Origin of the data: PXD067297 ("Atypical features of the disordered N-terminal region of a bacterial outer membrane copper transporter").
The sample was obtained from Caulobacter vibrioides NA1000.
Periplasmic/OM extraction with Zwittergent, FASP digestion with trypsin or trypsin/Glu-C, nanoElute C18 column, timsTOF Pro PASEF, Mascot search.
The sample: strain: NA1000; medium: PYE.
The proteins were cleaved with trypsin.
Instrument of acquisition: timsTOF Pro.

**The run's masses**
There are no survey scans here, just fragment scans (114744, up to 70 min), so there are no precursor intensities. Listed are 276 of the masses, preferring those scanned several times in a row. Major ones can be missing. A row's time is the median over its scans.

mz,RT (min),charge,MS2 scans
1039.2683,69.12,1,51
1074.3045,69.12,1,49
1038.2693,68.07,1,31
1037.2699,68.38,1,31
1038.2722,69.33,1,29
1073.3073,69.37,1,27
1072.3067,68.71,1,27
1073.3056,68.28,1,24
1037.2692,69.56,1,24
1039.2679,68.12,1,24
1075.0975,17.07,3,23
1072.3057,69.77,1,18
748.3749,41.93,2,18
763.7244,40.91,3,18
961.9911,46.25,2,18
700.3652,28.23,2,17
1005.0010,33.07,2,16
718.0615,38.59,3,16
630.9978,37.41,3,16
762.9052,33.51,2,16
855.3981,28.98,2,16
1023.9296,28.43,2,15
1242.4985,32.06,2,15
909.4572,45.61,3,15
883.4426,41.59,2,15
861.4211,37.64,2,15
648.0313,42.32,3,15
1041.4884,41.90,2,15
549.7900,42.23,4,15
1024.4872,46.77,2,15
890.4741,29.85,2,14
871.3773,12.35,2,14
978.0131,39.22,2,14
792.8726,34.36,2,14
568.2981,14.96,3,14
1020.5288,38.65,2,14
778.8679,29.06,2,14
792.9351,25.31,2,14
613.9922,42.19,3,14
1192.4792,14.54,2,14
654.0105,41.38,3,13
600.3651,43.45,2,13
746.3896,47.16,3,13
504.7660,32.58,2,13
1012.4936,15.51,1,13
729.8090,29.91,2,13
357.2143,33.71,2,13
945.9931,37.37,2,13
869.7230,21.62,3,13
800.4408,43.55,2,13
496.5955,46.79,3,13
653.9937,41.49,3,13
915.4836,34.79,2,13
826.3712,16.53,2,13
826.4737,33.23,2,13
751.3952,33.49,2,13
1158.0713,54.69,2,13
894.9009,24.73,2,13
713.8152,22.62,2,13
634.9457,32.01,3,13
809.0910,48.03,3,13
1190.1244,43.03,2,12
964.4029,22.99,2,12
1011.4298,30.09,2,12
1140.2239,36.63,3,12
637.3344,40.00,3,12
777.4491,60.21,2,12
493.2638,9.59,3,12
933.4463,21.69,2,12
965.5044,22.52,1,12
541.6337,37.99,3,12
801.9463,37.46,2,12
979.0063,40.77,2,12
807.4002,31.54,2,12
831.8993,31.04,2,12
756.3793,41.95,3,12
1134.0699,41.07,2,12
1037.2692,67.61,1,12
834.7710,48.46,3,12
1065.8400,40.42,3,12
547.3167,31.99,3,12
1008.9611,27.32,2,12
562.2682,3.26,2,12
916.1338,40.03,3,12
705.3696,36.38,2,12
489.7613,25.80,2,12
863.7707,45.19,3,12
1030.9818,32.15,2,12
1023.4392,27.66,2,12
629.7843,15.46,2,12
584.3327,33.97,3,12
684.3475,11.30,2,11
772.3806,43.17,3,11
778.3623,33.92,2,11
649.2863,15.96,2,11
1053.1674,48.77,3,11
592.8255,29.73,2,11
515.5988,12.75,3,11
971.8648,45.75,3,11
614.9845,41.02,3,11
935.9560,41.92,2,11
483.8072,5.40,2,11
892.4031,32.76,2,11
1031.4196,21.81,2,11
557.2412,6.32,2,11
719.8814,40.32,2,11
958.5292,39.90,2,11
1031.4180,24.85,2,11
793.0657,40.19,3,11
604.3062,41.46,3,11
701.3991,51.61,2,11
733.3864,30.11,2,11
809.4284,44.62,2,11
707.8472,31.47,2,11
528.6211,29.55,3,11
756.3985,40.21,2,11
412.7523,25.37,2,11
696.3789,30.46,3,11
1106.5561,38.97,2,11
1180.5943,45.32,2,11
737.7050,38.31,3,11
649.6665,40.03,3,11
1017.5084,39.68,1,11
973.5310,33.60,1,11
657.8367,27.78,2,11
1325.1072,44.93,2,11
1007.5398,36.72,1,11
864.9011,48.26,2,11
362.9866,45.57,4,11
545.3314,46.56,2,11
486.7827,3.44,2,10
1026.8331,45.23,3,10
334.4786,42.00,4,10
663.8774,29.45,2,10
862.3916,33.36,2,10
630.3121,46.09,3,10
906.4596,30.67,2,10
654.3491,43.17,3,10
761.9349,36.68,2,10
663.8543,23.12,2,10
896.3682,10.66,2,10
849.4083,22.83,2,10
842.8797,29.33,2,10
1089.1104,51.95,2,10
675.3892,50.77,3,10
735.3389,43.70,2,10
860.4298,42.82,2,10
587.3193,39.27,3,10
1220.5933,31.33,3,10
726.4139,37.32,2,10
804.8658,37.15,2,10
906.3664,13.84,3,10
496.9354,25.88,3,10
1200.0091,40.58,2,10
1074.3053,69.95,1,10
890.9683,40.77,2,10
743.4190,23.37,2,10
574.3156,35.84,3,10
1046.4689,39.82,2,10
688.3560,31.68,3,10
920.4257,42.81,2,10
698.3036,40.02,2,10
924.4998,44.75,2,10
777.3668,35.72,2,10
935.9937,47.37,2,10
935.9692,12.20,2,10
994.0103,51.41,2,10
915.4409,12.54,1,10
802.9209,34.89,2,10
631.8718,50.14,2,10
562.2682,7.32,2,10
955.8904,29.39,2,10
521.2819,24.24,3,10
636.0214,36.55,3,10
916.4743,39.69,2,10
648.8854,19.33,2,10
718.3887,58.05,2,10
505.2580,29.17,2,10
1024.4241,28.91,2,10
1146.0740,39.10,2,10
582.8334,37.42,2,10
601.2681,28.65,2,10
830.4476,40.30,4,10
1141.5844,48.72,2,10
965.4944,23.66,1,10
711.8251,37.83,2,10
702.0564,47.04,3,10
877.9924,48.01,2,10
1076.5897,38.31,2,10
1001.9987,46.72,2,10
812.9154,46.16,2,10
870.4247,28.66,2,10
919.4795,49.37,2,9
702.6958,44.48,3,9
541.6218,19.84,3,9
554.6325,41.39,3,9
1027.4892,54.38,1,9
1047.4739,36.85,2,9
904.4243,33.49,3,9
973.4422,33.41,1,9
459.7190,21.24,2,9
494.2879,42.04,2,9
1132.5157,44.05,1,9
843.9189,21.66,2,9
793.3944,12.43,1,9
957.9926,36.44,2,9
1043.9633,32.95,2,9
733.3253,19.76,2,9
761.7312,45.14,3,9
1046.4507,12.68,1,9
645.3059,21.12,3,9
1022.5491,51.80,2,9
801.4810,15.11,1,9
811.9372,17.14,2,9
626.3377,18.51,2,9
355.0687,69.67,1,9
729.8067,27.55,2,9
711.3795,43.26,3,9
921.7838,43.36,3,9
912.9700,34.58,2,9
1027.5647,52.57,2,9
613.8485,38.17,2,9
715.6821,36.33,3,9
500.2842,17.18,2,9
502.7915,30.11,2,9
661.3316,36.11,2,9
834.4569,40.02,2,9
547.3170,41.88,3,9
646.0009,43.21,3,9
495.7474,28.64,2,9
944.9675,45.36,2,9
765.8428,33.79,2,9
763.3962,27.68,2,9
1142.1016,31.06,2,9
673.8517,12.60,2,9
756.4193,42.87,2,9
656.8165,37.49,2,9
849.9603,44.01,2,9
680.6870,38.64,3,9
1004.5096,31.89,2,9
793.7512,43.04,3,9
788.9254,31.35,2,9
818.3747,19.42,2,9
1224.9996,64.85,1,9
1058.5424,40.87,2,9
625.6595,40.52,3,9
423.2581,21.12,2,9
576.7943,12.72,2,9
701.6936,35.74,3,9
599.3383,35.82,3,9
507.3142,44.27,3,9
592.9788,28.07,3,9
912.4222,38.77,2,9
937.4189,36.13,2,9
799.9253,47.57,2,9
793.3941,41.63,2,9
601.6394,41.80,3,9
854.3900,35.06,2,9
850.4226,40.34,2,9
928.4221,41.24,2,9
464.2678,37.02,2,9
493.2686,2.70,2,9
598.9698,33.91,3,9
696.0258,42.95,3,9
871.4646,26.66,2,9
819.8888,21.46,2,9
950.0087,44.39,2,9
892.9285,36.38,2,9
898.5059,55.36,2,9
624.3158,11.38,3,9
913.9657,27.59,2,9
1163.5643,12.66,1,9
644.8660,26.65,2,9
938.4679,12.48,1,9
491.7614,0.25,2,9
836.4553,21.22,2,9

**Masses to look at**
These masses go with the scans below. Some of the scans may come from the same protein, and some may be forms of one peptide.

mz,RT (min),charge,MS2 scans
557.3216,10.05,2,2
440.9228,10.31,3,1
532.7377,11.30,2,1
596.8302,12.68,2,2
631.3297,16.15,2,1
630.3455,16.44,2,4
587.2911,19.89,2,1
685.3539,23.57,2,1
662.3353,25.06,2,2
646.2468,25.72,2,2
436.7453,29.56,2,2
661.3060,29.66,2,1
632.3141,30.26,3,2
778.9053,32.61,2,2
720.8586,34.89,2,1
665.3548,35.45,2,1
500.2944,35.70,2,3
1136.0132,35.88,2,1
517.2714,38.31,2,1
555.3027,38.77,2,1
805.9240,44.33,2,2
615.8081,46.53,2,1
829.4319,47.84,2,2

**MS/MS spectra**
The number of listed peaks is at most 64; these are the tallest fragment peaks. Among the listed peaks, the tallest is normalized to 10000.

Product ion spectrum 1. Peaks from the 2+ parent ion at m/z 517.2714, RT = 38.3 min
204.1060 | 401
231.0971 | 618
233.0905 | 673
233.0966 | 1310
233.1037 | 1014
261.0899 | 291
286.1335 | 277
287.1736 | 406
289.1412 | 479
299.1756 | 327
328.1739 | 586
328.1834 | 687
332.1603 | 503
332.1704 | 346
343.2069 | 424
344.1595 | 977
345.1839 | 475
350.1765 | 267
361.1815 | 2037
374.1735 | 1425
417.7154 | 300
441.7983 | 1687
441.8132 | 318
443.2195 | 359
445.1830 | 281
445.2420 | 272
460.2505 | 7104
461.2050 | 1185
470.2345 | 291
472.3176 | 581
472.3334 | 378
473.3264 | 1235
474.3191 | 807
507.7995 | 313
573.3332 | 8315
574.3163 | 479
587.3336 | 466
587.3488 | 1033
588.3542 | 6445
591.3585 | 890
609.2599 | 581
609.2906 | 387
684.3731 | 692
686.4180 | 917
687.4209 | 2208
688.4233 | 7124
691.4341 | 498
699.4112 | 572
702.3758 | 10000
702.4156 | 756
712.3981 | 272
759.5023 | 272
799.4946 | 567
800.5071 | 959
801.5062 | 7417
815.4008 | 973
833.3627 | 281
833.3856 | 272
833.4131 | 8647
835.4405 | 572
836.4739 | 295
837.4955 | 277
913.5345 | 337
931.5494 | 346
Explained peaks:
361.1815: y3
460.2505: y4
573.3332: y5
287.1736: y5(2+)
702.3758: y6
833.4131: y7
332.1603: b3
461.2050: b4
443.2195: y4-NH3
815.4008: y7-H2O
233.0966: int. ME-CO
261.0899: int. ME
374.1735: int. LME
Shortlist:
  SLMELVADR (high, 99%)
Protein: ABC transporter ATP-binding protein (CCNA_01769, A0A0H3C913)

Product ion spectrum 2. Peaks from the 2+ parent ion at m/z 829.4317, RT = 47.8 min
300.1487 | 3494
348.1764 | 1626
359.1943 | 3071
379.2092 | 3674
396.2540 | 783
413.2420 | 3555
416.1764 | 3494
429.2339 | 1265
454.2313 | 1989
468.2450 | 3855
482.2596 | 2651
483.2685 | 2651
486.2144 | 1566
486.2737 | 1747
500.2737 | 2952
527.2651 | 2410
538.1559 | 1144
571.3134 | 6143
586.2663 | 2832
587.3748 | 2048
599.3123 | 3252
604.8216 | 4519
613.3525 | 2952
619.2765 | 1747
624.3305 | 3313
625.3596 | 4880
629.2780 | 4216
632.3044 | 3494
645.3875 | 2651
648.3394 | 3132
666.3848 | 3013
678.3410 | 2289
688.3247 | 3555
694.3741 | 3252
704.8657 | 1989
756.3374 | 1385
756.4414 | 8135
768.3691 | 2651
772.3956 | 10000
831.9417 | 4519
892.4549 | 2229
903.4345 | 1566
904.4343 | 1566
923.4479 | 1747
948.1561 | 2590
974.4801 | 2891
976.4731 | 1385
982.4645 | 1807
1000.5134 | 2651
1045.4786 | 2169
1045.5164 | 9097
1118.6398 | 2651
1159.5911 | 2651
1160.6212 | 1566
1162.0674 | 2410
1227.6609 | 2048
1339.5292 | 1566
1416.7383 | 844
Explained peaks:
772.3956: y7
903.4345: y8
974.4801: y9
1045.5164: y10
500.2737: b5
613.3525: b6
482.2596: b5-H2O
666.3848: b7-H2O
413.2420: int. LDAL
904.4343: y8 isotope
Shortlist:
  SLDALLAAMPSGVQER (fairly high, 90%)
Protein: NADH-ubiquinone oxidoreductase (CCNA_02993, A0A0H3CBZ3)

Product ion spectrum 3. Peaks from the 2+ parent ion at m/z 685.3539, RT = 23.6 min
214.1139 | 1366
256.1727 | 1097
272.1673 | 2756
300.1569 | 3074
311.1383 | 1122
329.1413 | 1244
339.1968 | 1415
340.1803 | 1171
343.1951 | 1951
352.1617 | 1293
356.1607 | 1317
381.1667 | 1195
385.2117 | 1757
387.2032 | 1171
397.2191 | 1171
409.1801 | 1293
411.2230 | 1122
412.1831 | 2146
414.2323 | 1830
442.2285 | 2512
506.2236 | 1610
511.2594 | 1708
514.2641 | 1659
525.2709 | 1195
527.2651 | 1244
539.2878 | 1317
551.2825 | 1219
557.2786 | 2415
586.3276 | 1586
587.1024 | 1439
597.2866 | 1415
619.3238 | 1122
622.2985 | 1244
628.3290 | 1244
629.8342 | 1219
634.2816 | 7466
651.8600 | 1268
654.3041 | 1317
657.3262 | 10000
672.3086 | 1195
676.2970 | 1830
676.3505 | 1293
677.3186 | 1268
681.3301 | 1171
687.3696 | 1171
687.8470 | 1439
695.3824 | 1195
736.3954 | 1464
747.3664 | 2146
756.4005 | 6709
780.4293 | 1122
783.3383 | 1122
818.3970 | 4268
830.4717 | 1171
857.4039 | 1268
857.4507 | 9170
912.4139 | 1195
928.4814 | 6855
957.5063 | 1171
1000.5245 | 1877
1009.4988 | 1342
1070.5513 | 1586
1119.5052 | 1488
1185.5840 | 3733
Explained peaks:
272.1673: y2
387.2032: y3
657.3262: y6
756.4005: y7
857.4507: y8
928.4814: y9
1070.5513: y11
1185.5840: y12
300.1569: b3
442.2285: b5
527.2651: y11-NH3(2+)
695.3824: b8-H2O
414.2323: a5
676.3505: prec-H2O(2+)
343.1951: int. AATV
Shortlist:
  LADAAATVGVNDPR (high, 99%)
Protein: FkbM methyltransferase family protein (CCNA_01165, A0A0H3C7G3)

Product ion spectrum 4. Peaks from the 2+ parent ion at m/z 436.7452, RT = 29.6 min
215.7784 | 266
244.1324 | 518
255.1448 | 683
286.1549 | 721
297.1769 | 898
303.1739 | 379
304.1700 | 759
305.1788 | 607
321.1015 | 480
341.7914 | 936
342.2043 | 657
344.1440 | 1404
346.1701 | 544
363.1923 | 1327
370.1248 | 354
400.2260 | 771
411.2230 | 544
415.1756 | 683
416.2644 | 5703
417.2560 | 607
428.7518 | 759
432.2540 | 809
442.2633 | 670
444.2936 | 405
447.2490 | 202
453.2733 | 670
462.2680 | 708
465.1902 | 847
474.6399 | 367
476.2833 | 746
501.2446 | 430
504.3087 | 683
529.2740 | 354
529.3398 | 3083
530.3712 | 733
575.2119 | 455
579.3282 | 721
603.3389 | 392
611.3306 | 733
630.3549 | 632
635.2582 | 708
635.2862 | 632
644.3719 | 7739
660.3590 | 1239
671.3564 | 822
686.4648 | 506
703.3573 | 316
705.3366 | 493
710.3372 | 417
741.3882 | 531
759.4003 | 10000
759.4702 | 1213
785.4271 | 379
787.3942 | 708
Explained peaks:
303.1739: y3
416.2644: y4
529.3398: y5
644.3719: y6
759.4003: y7
344.1440: b3
286.1549: y3-NH3
741.3882: y7-H2O
342.2043: int. DLL
Shortlist:
  LDDLLAGR (high, 99%)
Protein: FkbM methyltransferase family protein (CCNA_01165, A0A0H3C7G3)

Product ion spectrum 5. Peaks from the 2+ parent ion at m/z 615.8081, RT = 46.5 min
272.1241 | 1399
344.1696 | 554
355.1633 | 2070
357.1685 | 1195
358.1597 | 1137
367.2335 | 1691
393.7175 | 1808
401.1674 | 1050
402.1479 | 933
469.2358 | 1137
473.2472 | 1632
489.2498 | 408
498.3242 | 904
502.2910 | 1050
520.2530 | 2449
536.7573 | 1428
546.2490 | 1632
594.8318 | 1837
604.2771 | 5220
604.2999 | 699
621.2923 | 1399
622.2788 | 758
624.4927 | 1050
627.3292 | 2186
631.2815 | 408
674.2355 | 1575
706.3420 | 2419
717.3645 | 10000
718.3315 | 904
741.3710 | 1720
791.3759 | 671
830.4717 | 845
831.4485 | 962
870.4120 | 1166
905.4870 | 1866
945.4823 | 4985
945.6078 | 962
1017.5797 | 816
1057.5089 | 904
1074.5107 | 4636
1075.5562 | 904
Explained peaks:
489.2498: y3
604.2771: y4
717.3645: y5
945.4823: y7
473.2472: y7(2+)
1074.5107: y8
401.1674: b4
627.3292: b6
870.4120: b8
344.1696: y2-NH3
1057.5089: y8-NH3
358.1597: int. EDL
Shortlist:
  GVEDLLDQWR (high, 99%)
Protein: FkbM methyltransferase family protein (CCNA_01165, A0A0H3C7G3)

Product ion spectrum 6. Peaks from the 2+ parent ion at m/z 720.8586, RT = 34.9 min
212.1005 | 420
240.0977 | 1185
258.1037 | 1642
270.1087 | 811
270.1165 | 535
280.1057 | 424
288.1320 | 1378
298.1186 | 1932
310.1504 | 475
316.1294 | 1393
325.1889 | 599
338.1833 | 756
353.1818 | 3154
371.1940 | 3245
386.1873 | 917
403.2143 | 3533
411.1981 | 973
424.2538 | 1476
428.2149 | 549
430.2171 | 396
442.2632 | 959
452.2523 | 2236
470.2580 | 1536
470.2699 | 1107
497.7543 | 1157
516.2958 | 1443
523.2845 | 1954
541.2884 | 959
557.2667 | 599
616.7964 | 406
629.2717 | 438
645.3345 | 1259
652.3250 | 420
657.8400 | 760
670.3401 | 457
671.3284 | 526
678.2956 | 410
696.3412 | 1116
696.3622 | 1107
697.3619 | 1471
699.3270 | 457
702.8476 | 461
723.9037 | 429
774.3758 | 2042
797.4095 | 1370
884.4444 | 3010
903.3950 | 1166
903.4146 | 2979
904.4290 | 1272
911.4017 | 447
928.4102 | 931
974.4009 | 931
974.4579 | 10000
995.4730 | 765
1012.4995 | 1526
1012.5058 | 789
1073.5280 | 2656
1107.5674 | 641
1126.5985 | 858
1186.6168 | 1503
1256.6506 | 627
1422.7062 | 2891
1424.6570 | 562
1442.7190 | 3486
Explained peaks:
338.1833: y2
696.3622: y6
797.4095: y7
884.4444: y8
1012.5058: y9
316.1294: b2
557.2667: b4
903.4146: b8
995.4730: y9-NH3
497.7543: y9-H2O(2+)
1107.5674: y10-H2O
298.1186: b2-H2O
411.1981: b3-H2O
288.1320: a2
Shortlist:
  EWLQSTGTSLYR (high, 99%)
Protein: FkbM methyltransferase family protein (CCNA_01165, A0A0H3C7G3)

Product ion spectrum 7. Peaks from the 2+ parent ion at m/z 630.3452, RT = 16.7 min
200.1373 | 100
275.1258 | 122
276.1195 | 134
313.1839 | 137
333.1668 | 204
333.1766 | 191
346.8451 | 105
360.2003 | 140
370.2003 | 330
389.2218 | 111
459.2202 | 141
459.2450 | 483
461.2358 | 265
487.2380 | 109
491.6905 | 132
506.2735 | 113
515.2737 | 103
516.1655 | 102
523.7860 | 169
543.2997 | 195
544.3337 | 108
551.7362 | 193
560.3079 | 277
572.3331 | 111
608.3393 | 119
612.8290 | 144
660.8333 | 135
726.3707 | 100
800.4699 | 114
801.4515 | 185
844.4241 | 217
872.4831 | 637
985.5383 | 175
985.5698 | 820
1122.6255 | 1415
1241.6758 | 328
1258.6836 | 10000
Explained peaks:
333.1766: y3
461.2358: y4
560.3079: y5
801.4515: y7
872.4831: y8
985.5698: y9
1122.6255: y10
275.1258: b2
459.2450: b4
572.3331: b5
370.2003: b3-H2O
544.3337: a5
Shortlist:
  HHLALQVQDAK (high, 99%)
Protein: FkbM methyltransferase family protein (CCNA_01165, A0A0H3C7G3)

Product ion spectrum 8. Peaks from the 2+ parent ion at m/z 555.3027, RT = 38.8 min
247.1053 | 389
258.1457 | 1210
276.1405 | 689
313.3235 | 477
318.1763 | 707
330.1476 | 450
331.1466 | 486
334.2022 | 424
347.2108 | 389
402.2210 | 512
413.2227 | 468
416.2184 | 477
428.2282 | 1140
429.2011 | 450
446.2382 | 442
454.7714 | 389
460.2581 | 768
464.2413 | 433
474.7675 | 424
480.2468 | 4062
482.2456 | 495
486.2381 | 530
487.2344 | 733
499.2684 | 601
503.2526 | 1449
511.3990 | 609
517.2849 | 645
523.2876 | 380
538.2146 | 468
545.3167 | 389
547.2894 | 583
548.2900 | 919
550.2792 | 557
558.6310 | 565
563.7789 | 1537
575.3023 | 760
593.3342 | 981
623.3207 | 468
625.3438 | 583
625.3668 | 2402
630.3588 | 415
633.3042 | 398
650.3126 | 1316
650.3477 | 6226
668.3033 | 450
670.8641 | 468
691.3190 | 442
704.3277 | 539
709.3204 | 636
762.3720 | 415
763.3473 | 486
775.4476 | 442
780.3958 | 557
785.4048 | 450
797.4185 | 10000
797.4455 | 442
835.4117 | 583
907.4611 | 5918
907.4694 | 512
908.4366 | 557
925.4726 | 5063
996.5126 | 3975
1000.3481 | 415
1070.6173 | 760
Explained peaks:
480.2468: y4
593.3342: y5
650.3477: y6
797.4185: y7
925.4726: y8
996.5126: y9
460.2581: b4
517.2849: b5
630.3588: b6
258.1457: y2-H2O
780.3958: y7-NH3
907.4694: y8-H2O
908.4366: y8-NH3
499.2684: b5-H2O
446.2382: int. QFGL
Shortlist:
  LAQFGLGFEK (high, 99%)
Protein: ABC transporter ATP-binding protein (CCNA_01769, A0A0H3C913)

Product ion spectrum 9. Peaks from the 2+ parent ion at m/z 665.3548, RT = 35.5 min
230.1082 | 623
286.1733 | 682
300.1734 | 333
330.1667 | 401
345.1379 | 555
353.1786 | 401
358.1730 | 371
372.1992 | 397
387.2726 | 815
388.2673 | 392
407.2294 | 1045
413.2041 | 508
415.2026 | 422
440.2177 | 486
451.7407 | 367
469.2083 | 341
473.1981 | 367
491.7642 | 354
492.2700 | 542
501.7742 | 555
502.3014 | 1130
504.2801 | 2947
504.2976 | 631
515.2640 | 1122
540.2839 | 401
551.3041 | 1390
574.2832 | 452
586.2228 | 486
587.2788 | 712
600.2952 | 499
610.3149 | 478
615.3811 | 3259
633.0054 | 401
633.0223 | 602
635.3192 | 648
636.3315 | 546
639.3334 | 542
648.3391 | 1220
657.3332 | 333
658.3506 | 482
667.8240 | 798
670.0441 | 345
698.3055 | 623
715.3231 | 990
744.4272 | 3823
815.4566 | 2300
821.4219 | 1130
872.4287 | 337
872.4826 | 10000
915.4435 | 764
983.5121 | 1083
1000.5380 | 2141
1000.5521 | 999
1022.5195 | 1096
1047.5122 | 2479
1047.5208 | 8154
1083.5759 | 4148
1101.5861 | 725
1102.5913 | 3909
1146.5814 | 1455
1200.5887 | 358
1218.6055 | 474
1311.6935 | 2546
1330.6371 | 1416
Explained peaks:
387.2726: y3
502.3014: y4
615.3811: y5
744.4272: y6
815.4566: y7
872.4826: y8
1000.5380: y9
1101.5861: y10
551.3041: y10(2+)
330.1667: b3
715.3231: b7
983.5121: y9-NH3
491.7642: y9-H2O(2+)
492.2700: y9-NH3(2+)
1083.5759: y10-H2O
600.2952: y11-NH3(2+)
440.2177: b4-H2O
698.3055: b7-NH3
345.1379: int. DTQ
358.1730: int. TQGA
Shortlist:
  IDTQGAELDVLR (high, 99%)
Protein: FkbM methyltransferase family protein (CCNA_01165, A0A0H3C7G3)

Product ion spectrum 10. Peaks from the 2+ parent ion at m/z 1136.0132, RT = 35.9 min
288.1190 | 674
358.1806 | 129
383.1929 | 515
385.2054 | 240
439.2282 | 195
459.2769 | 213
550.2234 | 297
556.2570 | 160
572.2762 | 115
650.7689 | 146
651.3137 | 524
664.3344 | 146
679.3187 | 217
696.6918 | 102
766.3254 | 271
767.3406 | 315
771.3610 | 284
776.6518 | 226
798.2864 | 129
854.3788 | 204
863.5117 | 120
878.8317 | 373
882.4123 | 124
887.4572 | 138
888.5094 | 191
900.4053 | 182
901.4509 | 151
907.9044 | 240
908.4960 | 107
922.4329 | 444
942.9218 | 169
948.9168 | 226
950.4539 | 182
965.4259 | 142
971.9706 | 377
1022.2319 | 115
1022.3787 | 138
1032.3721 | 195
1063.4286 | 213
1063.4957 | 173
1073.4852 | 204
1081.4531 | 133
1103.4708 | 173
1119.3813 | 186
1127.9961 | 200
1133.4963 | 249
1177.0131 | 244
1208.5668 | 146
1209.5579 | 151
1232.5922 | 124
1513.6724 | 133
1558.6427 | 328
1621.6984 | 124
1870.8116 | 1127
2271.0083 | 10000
Explained peaks:
439.2282: y3
651.3137: y5
766.3254: y6
1209.5579: y11
1558.6427: y14
1870.8116: y18
288.1190: b3
1133.4963: b12
383.1929: b4-H2O
2271.0083: prec
Shortlist:
  DATLGGPTGEYAGDLSDPDTYR (fairly high, 90%)
Protein: FkbM methyltransferase family protein (CCNA_01165, A0A0H3C7G3)

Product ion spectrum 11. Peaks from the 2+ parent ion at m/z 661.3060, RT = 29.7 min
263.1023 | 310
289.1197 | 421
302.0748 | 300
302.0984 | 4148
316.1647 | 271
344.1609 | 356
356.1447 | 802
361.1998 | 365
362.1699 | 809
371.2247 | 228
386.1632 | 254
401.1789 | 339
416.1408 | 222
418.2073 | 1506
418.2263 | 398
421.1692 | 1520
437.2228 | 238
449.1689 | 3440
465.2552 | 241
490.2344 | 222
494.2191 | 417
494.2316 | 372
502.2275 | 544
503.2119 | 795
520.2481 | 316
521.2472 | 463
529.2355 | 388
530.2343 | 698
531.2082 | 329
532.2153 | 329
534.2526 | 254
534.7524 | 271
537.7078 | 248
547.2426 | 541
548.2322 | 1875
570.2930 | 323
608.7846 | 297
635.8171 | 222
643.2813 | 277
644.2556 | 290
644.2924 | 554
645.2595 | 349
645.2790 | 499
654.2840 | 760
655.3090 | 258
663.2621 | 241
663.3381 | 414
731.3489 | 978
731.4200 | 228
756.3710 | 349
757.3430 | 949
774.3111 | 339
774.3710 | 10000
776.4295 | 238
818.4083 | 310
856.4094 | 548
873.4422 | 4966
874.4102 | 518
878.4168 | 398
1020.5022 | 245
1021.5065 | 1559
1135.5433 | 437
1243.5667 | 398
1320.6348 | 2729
Explained peaks:
418.2073: y3
547.2426: y4
774.3710: y6
873.4422: y7
437.2228: y7(2+)
1020.5022: y8
1135.5433: y9
302.0984: b3
449.1689: b4
548.2322: b5
401.1789: y3-NH3
529.2355: y4-H2O
643.2813: y5-H2O
644.2556: y5-NH3
756.3710: y6-H2O
856.4094: y7-NH3
530.2343: b5-H2O
757.3430: b7-H2O
421.1692: a4
263.1023: int. DF
362.1699: int. DFV
Shortlist:
  DADFVLNENER (medium, 65%)
  DADFVINENER (very low, 30%)
These differ only by I and L, which have the same mass.
Protein: FkbM methyltransferase family protein (CCNA_01165, A0A0H3C7G3)

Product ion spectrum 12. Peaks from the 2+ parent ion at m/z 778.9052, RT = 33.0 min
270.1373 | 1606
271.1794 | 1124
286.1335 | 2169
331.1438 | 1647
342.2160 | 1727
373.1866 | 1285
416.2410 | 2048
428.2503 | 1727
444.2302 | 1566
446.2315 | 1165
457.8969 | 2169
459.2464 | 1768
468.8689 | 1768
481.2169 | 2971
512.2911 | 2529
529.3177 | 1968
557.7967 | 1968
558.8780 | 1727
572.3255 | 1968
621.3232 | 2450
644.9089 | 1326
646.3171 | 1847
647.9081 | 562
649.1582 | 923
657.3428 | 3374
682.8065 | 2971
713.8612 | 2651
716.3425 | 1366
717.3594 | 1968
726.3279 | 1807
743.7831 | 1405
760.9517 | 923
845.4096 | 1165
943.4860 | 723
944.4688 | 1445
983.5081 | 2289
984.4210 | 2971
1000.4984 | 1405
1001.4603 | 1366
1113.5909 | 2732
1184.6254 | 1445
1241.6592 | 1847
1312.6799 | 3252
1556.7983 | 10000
Explained peaks:
459.2464: y3
716.3425: y6
943.4860: y8
1000.4984: y9
1113.5909: y10
1184.6254: y11
1241.6592: y12
621.3232: y12(2+)
1312.6799: y13
373.1866: b4
444.2302: b5
1556.7983: prec
Shortlist:
  MIAGALGVQAGEFHR (high, 99%)
Protein: ABC transporter ATP-binding protein (CCNA_01769, A0A0H3C913)

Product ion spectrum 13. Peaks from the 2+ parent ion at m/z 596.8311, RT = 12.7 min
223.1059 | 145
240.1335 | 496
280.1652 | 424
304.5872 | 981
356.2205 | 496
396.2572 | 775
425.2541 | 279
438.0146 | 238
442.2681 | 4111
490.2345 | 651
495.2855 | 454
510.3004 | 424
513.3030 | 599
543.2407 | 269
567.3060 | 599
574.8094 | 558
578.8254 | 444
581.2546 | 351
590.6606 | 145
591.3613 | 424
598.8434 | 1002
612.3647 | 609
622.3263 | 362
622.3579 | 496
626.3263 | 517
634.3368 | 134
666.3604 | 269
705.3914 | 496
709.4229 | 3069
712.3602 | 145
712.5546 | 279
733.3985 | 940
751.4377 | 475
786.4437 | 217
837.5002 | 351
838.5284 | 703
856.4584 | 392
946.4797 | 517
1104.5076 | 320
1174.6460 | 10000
Explained peaks:
442.2681: y4
513.3030: y5
612.3647: y6
709.4229: y7
495.2855: y5-H2O
733.3985: b7-H2O
396.2572: int. KPVA
622.3579: int. PEKPVA
Shortlist:
  EPEKPVAPPTK (fairly high, 90%)
Protein: ABC transporter ATP-binding protein (CCNA_01769, A0A0H3C913)

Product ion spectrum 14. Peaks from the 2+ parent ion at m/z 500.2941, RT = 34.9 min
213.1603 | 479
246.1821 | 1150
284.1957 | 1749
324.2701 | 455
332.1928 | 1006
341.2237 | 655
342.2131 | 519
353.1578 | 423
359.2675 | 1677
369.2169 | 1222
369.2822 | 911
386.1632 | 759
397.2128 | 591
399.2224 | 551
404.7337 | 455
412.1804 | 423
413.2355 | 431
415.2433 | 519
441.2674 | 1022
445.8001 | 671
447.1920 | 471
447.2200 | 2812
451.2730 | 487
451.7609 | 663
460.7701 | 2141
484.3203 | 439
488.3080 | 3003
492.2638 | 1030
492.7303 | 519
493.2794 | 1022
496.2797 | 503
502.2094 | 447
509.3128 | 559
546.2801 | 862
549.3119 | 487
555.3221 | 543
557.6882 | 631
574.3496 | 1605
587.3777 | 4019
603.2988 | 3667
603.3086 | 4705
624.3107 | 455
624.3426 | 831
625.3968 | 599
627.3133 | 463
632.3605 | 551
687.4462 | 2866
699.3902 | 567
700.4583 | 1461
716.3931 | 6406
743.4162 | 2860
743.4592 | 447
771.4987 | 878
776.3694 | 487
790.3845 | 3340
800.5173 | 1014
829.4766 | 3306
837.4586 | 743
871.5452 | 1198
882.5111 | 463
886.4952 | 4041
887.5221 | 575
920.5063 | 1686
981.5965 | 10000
Explained peaks:
332.1928: y4
447.2200: y5
546.2801: y6
603.3086: y7
716.3931: y8
829.4766: y9
415.2433: y9(2+)
886.4952: y10
284.1957: b3
Shortlist:
  IGLLGVN[Deamidated]GAGK (high, 99%)
Protein: ABC transporter ATP-binding protein (CCNA_01769, A0A0H3C913)

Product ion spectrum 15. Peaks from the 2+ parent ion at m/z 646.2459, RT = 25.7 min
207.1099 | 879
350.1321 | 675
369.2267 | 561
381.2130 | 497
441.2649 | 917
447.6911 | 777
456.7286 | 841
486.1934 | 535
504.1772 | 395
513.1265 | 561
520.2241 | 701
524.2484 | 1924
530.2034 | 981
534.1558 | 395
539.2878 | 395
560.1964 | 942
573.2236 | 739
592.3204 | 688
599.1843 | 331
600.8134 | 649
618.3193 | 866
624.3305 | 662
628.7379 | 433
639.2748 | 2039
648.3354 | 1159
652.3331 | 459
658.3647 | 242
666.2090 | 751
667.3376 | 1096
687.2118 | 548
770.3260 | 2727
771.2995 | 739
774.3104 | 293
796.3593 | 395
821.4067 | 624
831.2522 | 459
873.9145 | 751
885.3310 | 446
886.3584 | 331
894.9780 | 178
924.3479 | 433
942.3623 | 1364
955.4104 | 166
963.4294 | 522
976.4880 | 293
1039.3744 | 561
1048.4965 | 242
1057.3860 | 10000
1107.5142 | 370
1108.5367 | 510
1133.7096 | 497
Explained peaks:
524.2484: y4
639.2748: y5
770.3260: y6
885.3310: y7
942.3623: y8
1057.3860: y9
350.1321: b3
924.3479: y8-H2O
1039.3744: y9-H2O
504.1772: b5-H2O
207.1099: a2
Shortlist:
  SFDGDMDDYAR (high, 99%)
Protein: ABC transporter ATP-binding protein (CCNA_01769, A0A0H3C913)

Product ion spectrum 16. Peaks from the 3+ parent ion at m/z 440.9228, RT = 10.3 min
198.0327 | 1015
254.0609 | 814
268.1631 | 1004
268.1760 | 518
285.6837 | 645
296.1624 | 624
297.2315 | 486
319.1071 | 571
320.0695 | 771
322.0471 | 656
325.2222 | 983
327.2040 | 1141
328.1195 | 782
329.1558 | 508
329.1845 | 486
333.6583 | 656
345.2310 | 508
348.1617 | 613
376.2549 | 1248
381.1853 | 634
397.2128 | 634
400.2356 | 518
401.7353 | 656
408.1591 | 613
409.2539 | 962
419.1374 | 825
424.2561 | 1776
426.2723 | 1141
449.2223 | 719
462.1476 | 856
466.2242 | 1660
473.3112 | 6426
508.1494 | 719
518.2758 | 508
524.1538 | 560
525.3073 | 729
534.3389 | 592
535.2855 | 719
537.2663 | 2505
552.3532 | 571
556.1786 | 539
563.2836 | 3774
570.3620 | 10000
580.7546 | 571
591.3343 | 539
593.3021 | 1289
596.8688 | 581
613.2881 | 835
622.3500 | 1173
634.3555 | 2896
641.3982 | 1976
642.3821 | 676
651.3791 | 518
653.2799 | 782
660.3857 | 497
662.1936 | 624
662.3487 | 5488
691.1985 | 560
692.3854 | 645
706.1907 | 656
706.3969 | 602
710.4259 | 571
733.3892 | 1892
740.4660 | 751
Relative to scan 13, the neutral mass is about 128.10 Da heavier. Shifted by that mass: scan 13's y4 to 570.3620 (y5 here), y5 to 641.3982 (y6 here), y6 to 740.4660 (y7 here).
Explained peaks:
376.2549: y3
473.3112: y4
570.3620: y5
285.6837: y5(2+)
641.3982: y6
740.4660: y7
552.3532: y5-H2O
563.2836: b5-H2O
662.3487: b6-H2O
733.3892: b7-H2O
268.1631: int. PVA
296.1624: int. PPT
325.2222: int. KPV
327.2040: int. PTK
424.2561: int. PPTK
Shortlist:
  EPEKPVAPPTKK (fairly high, 90%)
Protein: ABC transporter ATP-binding protein (CCNA_01769, A0A0H3C913)

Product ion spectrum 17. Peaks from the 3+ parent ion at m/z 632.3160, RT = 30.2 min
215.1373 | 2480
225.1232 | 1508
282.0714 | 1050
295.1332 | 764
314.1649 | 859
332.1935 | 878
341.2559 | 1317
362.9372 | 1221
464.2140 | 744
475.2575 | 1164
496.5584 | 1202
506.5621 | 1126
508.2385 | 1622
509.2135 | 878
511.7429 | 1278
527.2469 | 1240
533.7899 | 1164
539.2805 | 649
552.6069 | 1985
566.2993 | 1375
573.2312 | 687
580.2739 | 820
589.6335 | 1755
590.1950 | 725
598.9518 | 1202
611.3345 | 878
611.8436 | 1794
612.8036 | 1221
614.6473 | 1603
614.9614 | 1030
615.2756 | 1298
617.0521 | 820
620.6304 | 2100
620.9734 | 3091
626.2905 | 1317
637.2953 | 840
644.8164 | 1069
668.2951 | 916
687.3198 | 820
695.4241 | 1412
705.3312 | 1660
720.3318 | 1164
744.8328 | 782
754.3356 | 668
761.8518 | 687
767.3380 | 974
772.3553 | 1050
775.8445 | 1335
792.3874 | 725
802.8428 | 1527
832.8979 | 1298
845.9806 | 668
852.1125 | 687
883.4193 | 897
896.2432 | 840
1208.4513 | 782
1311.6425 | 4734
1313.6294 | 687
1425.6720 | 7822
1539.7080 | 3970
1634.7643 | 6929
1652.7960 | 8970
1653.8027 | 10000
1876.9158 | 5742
Explained peaks:
332.1935: y4
695.4241: y7
612.8036: y11(2+)
1311.6425: y12
1425.6720: y13
1539.7080: y14
1652.7960: y15
1634.7643: b14
761.8518: y14-NH3(2+)
225.1232: b2-H2O
566.2993: b5-H2O
215.1373: a2
1653.8027: y15 isotope
Shortlist:
  ELLNNSC[Carbamidomethyl]THMLHLAGGK (high, 99%)
Protein: ABC transporter ATP-binding protein (CCNA_01769, A0A0H3C913)

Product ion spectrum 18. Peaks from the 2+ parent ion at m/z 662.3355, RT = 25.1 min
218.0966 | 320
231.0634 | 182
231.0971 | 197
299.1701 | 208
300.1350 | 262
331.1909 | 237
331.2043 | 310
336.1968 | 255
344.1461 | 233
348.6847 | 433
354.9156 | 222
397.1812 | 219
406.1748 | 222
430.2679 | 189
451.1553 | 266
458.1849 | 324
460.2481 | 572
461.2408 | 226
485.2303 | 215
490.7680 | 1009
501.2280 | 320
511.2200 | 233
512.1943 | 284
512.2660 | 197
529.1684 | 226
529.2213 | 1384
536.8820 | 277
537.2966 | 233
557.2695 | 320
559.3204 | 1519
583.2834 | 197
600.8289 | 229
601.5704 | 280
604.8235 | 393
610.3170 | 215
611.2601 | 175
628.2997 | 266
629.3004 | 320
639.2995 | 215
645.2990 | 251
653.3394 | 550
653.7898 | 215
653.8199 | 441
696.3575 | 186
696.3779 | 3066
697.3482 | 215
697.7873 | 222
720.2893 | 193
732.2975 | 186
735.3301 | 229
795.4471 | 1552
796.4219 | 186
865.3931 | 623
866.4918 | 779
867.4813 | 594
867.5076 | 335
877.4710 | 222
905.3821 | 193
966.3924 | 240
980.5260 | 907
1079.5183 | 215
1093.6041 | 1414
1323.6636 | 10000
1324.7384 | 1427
Explained peaks:
331.2043: y3
460.2481: y4
559.3204: y5
696.3779: y6
795.4471: y7
866.4918: y8
980.5260: y9
490.7680: y9(2+)
1093.6041: y10
604.8235: y11(2+)
231.0634: b2
344.1461: b3
458.1849: b4
529.2213: b5
628.2997: b6
511.2200: b5-H2O
512.1943: b5-NH3
611.2601: b6-NH3
501.2280: a5
653.3394: prec-H2O(2+)
653.8199: prec-NH3(2+)
1323.6636: prec
299.1701: int. LNA
Shortlist:
  DDLNAVHVEGVR (high, 99%)
Protein: NADH-ubiquinone oxidoreductase (CCNA_02993, A0A0H3CBZ3)

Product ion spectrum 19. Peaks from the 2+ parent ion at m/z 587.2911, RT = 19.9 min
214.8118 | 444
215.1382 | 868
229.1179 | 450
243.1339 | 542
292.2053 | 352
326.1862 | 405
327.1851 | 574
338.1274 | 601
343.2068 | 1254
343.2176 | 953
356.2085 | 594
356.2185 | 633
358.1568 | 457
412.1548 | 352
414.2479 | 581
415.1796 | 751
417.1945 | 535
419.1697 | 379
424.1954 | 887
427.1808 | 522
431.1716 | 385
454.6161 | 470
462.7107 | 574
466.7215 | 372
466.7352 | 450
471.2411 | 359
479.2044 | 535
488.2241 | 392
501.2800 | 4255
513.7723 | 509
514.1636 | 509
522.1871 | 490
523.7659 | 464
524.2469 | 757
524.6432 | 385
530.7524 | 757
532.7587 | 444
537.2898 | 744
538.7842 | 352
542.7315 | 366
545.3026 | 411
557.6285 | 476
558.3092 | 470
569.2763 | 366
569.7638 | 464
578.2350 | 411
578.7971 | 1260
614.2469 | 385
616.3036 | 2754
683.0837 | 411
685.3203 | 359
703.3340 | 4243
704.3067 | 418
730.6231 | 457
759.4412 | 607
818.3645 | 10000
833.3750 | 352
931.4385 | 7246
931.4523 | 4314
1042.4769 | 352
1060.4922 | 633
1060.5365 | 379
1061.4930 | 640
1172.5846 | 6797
Explained peaks:
343.2068: y3
414.2479: y4
501.2800: y5
616.3036: y6
703.3340: y7
818.3645: y8
931.4523: y9
1060.4922: y10
530.7524: y10(2+)
243.1339: b2
356.2185: b3
471.2411: b4
326.1862: y3-NH3
685.3203: y7-H2O
1042.4769: y10-H2O
215.1382: a2
229.1179: int. ID
1061.4930: y10 isotope
Shortlist:
  IEIDSDSAPAR (high, 99%)
Protein: ABC transporter ATP-binding protein (CCNA_01769, A0A0H3C913)

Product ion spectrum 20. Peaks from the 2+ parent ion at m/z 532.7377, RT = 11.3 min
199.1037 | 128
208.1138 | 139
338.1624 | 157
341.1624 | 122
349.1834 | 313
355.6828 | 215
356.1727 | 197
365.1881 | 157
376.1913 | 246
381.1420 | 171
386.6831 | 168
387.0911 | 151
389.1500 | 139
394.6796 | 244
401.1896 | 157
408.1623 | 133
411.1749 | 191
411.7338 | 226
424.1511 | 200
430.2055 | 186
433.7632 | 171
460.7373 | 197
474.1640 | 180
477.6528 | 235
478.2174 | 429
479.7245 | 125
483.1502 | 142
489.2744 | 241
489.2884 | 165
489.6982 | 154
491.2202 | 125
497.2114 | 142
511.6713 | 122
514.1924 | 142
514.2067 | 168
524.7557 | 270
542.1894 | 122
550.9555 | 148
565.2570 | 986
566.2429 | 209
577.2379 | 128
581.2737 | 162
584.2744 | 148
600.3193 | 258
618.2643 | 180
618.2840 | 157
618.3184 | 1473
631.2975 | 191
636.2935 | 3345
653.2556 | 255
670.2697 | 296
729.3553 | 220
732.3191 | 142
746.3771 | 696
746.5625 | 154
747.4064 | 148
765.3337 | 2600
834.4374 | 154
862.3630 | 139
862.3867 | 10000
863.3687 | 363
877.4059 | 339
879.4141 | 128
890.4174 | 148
Explained peaks:
349.1834: y3
478.2174: y4
565.2570: y5
636.2935: y6
765.3337: y7
862.3867: y8
497.2114: y9(2+)
618.2840: y6-H2O
411.1749: b4-H2O
Shortlist:
  AMPEASESSR (high, 99%)
Protein: ABC transporter ATP-binding protein (CCNA_01769, A0A0H3C913)

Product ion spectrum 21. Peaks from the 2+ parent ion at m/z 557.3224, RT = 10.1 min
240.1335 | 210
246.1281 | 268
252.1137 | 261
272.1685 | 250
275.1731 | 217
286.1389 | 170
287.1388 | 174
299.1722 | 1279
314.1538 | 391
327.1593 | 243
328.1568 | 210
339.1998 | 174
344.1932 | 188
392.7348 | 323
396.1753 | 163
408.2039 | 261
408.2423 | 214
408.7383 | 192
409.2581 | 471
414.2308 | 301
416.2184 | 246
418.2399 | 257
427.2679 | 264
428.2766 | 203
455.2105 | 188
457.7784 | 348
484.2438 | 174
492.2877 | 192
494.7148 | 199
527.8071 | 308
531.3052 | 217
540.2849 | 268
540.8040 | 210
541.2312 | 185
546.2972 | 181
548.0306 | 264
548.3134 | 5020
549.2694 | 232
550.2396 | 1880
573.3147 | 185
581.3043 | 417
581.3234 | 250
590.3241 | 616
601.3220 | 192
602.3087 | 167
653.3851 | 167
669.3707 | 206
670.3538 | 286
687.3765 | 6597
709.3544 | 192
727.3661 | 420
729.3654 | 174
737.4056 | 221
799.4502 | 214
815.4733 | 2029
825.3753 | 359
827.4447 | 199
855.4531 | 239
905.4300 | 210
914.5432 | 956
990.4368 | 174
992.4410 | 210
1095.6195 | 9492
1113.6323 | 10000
Explained peaks:
590.3241: y5
687.3765: y6
344.1932: y6(2+)
815.4733: y7
408.2423: y7(2+)
914.5432: y8
457.7784: y8(2+)
299.1722: b3
427.2679: b4
669.3707: y6-H2O
670.3538: y6-NH3
409.2581: b4-H2O
418.2399: b8-NH3(2+)
548.3134: prec-H2O(2+)
1113.6323: prec
Shortlist:
  QAVKPTQVSR (fairly high, 90%)
Protein: ABC transporter ATP-binding protein (CCNA_01769, A0A0H3C913)

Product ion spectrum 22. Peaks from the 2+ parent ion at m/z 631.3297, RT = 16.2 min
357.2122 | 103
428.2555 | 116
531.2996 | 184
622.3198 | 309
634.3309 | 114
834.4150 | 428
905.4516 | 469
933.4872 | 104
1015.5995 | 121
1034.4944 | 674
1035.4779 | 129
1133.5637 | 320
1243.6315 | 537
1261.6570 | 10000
Explained peaks:
634.3309: y5
834.4150: y7
905.4516: y8
1034.4944: y9
1133.5637: y10
357.2122: b3
428.2555: b4
1261.6570: prec
Shortlist:
  KVEAAEQVMTR (high, 99%)
Protein: ABC transporter ATP-binding protein (CCNA_01769, A0A0H3C913)

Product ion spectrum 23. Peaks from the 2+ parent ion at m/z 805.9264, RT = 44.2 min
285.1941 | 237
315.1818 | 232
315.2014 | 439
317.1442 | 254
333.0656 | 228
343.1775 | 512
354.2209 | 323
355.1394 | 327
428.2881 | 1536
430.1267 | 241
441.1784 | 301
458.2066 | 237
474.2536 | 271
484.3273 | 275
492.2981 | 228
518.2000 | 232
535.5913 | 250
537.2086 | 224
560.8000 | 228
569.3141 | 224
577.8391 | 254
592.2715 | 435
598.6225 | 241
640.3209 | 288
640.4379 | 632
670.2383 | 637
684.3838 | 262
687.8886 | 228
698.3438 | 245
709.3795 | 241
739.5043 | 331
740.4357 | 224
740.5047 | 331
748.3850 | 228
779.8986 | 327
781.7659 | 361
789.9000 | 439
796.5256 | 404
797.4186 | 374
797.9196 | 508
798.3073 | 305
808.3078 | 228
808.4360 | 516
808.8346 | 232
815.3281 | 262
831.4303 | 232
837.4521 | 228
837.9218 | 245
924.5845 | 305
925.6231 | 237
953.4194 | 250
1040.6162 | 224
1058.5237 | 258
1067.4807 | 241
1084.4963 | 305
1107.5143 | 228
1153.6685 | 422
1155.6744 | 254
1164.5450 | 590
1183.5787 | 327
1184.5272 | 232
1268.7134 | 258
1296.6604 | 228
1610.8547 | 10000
Explained peaks:
315.2014: y3
428.2881: y4
640.4379: y6
739.5043: y7
796.5256: y8
924.5845: y9
1153.6685: y11
684.3838: y13(2+)
343.1775: b3
458.2066: b4
815.3281: b7
1084.4963: b10
1183.5787: b11
1296.6604: b12
670.2383: b6-NH3
798.3073: b7-NH3
953.4194: b9-H2O
1067.4807: b10-NH3
315.1818: a3
797.4186: prec-NH3(2+)
1610.8547: prec
797.9196: prec-NH3(2+) isotope
Shortlist:
  WGVDNDQGVLVLAPK (high, 99%)
Protein: FkbM methyltransferase family protein (CCNA_01165, A0A0H3C7G3)

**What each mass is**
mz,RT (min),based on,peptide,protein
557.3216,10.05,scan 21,QAVKPTQVSR,ABC transporter ATP-binding protein (A0A0H3C913)
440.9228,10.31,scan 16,EPEKPVAPPTKK,ABC transporter ATP-binding protein (A0A0H3C913)
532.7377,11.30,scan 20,AMPEASESSR,ABC transporter ATP-binding protein (A0A0H3C913)
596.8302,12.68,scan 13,EPEKPVAPPTK,ABC transporter ATP-binding protein (A0A0H3C913)
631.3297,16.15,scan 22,KVEAAEQVMTR,ABC transporter ATP-binding protein (A0A0H3C913)
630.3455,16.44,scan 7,HHLALQVQDAK,FkbM methyltransferase family protein (A0A0H3C7G3)
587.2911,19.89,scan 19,IEIDSDSAPAR,ABC transporter ATP-binding protein (A0A0H3C913)
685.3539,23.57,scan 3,LADAAATVGVNDPR,FkbM methyltransferase family protein (A0A0H3C7G3)
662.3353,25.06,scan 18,DDLNAVHVEGVR,NADH-ubiquinone oxidoreductase (A0A0H3CBZ3)
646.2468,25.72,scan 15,SFDGDMDDYAR,ABC transporter ATP-binding protein (A0A0H3C913)
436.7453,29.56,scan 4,LDDLLAGR,FkbM methyltransferase family protein (A0A0H3C7G3)
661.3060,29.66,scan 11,DADFVLNENER (I or L uncertain),FkbM methyltransferase family protein (A0A0H3C7G3)
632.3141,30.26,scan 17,ELLNNSC[Carbamidomethyl]THMLHLAGGK,ABC transporter ATP-binding protein (A0A0H3C913)
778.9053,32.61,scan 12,MIAGALGVQAGEFHR,ABC transporter ATP-binding protein (A0A0H3C913)
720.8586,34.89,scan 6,EWLQSTGTSLYR,FkbM methyltransferase family protein (A0A0H3C7G3)
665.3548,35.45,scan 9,IDTQGAELDVLR,FkbM methyltransferase family protein (A0A0H3C7G3)
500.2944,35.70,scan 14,IGLLGVN[Deamidated]GAGK,ABC transporter ATP-binding protein (A0A0H3C913)
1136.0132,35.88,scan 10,DATLGGPTGEYAGDLSDPDTYR,FkbM methyltransferase family protein (A0A0H3C7G3)
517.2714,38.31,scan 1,SLMELVADR,ABC transporter ATP-binding protein (A0A0H3C913)
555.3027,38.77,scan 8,LAQFGLGFEK,ABC transporter ATP-binding protein (A0A0H3C913)
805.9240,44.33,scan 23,WGVDNDQGVLVLAPK,FkbM methyltransferase family protein (A0A0H3C7G3)
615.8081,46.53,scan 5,GVEDLLDQWR,FkbM methyltransferase family protein (A0A0H3C7G3)
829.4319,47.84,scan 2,SLDALLAAMPSGVQER,NADH-ubiquinone oxidoreductase (A0A0H3CBZ3)

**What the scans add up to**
- Scans 1, 8, 12, 13, 14, 15, 16, 17, 19, 20, 21 and 22: 12 peptides of ABC transporter ATP-binding protein (CCNA_01769, A0A0H3C913). These scans cover residues 114-124, 203-219, 339-349, 355-369, 399-408, 412-421, 486-494, 505-515, 523-544 and 553-563 of its 621 residues.
- Scans 2 and 18: 2 peptides of NADH-ubiquinone oxidoreductase (CCNA_02993, A0A0H3CBZ3). These scans cover residues 82-93 and 289-304 of its 430 residues.
- Scans 3, 4, 5, 6, 7, 9, 10, 11 and 23: 9 peptides of FkbM methyltransferase family protein (CCNA_01165, A0A0H3C7G3). These scans cover residues 87-98, 119-126, 133-144, 264-285, 352-366, 610-623, 687-707 and 762-772 of its 812 residues.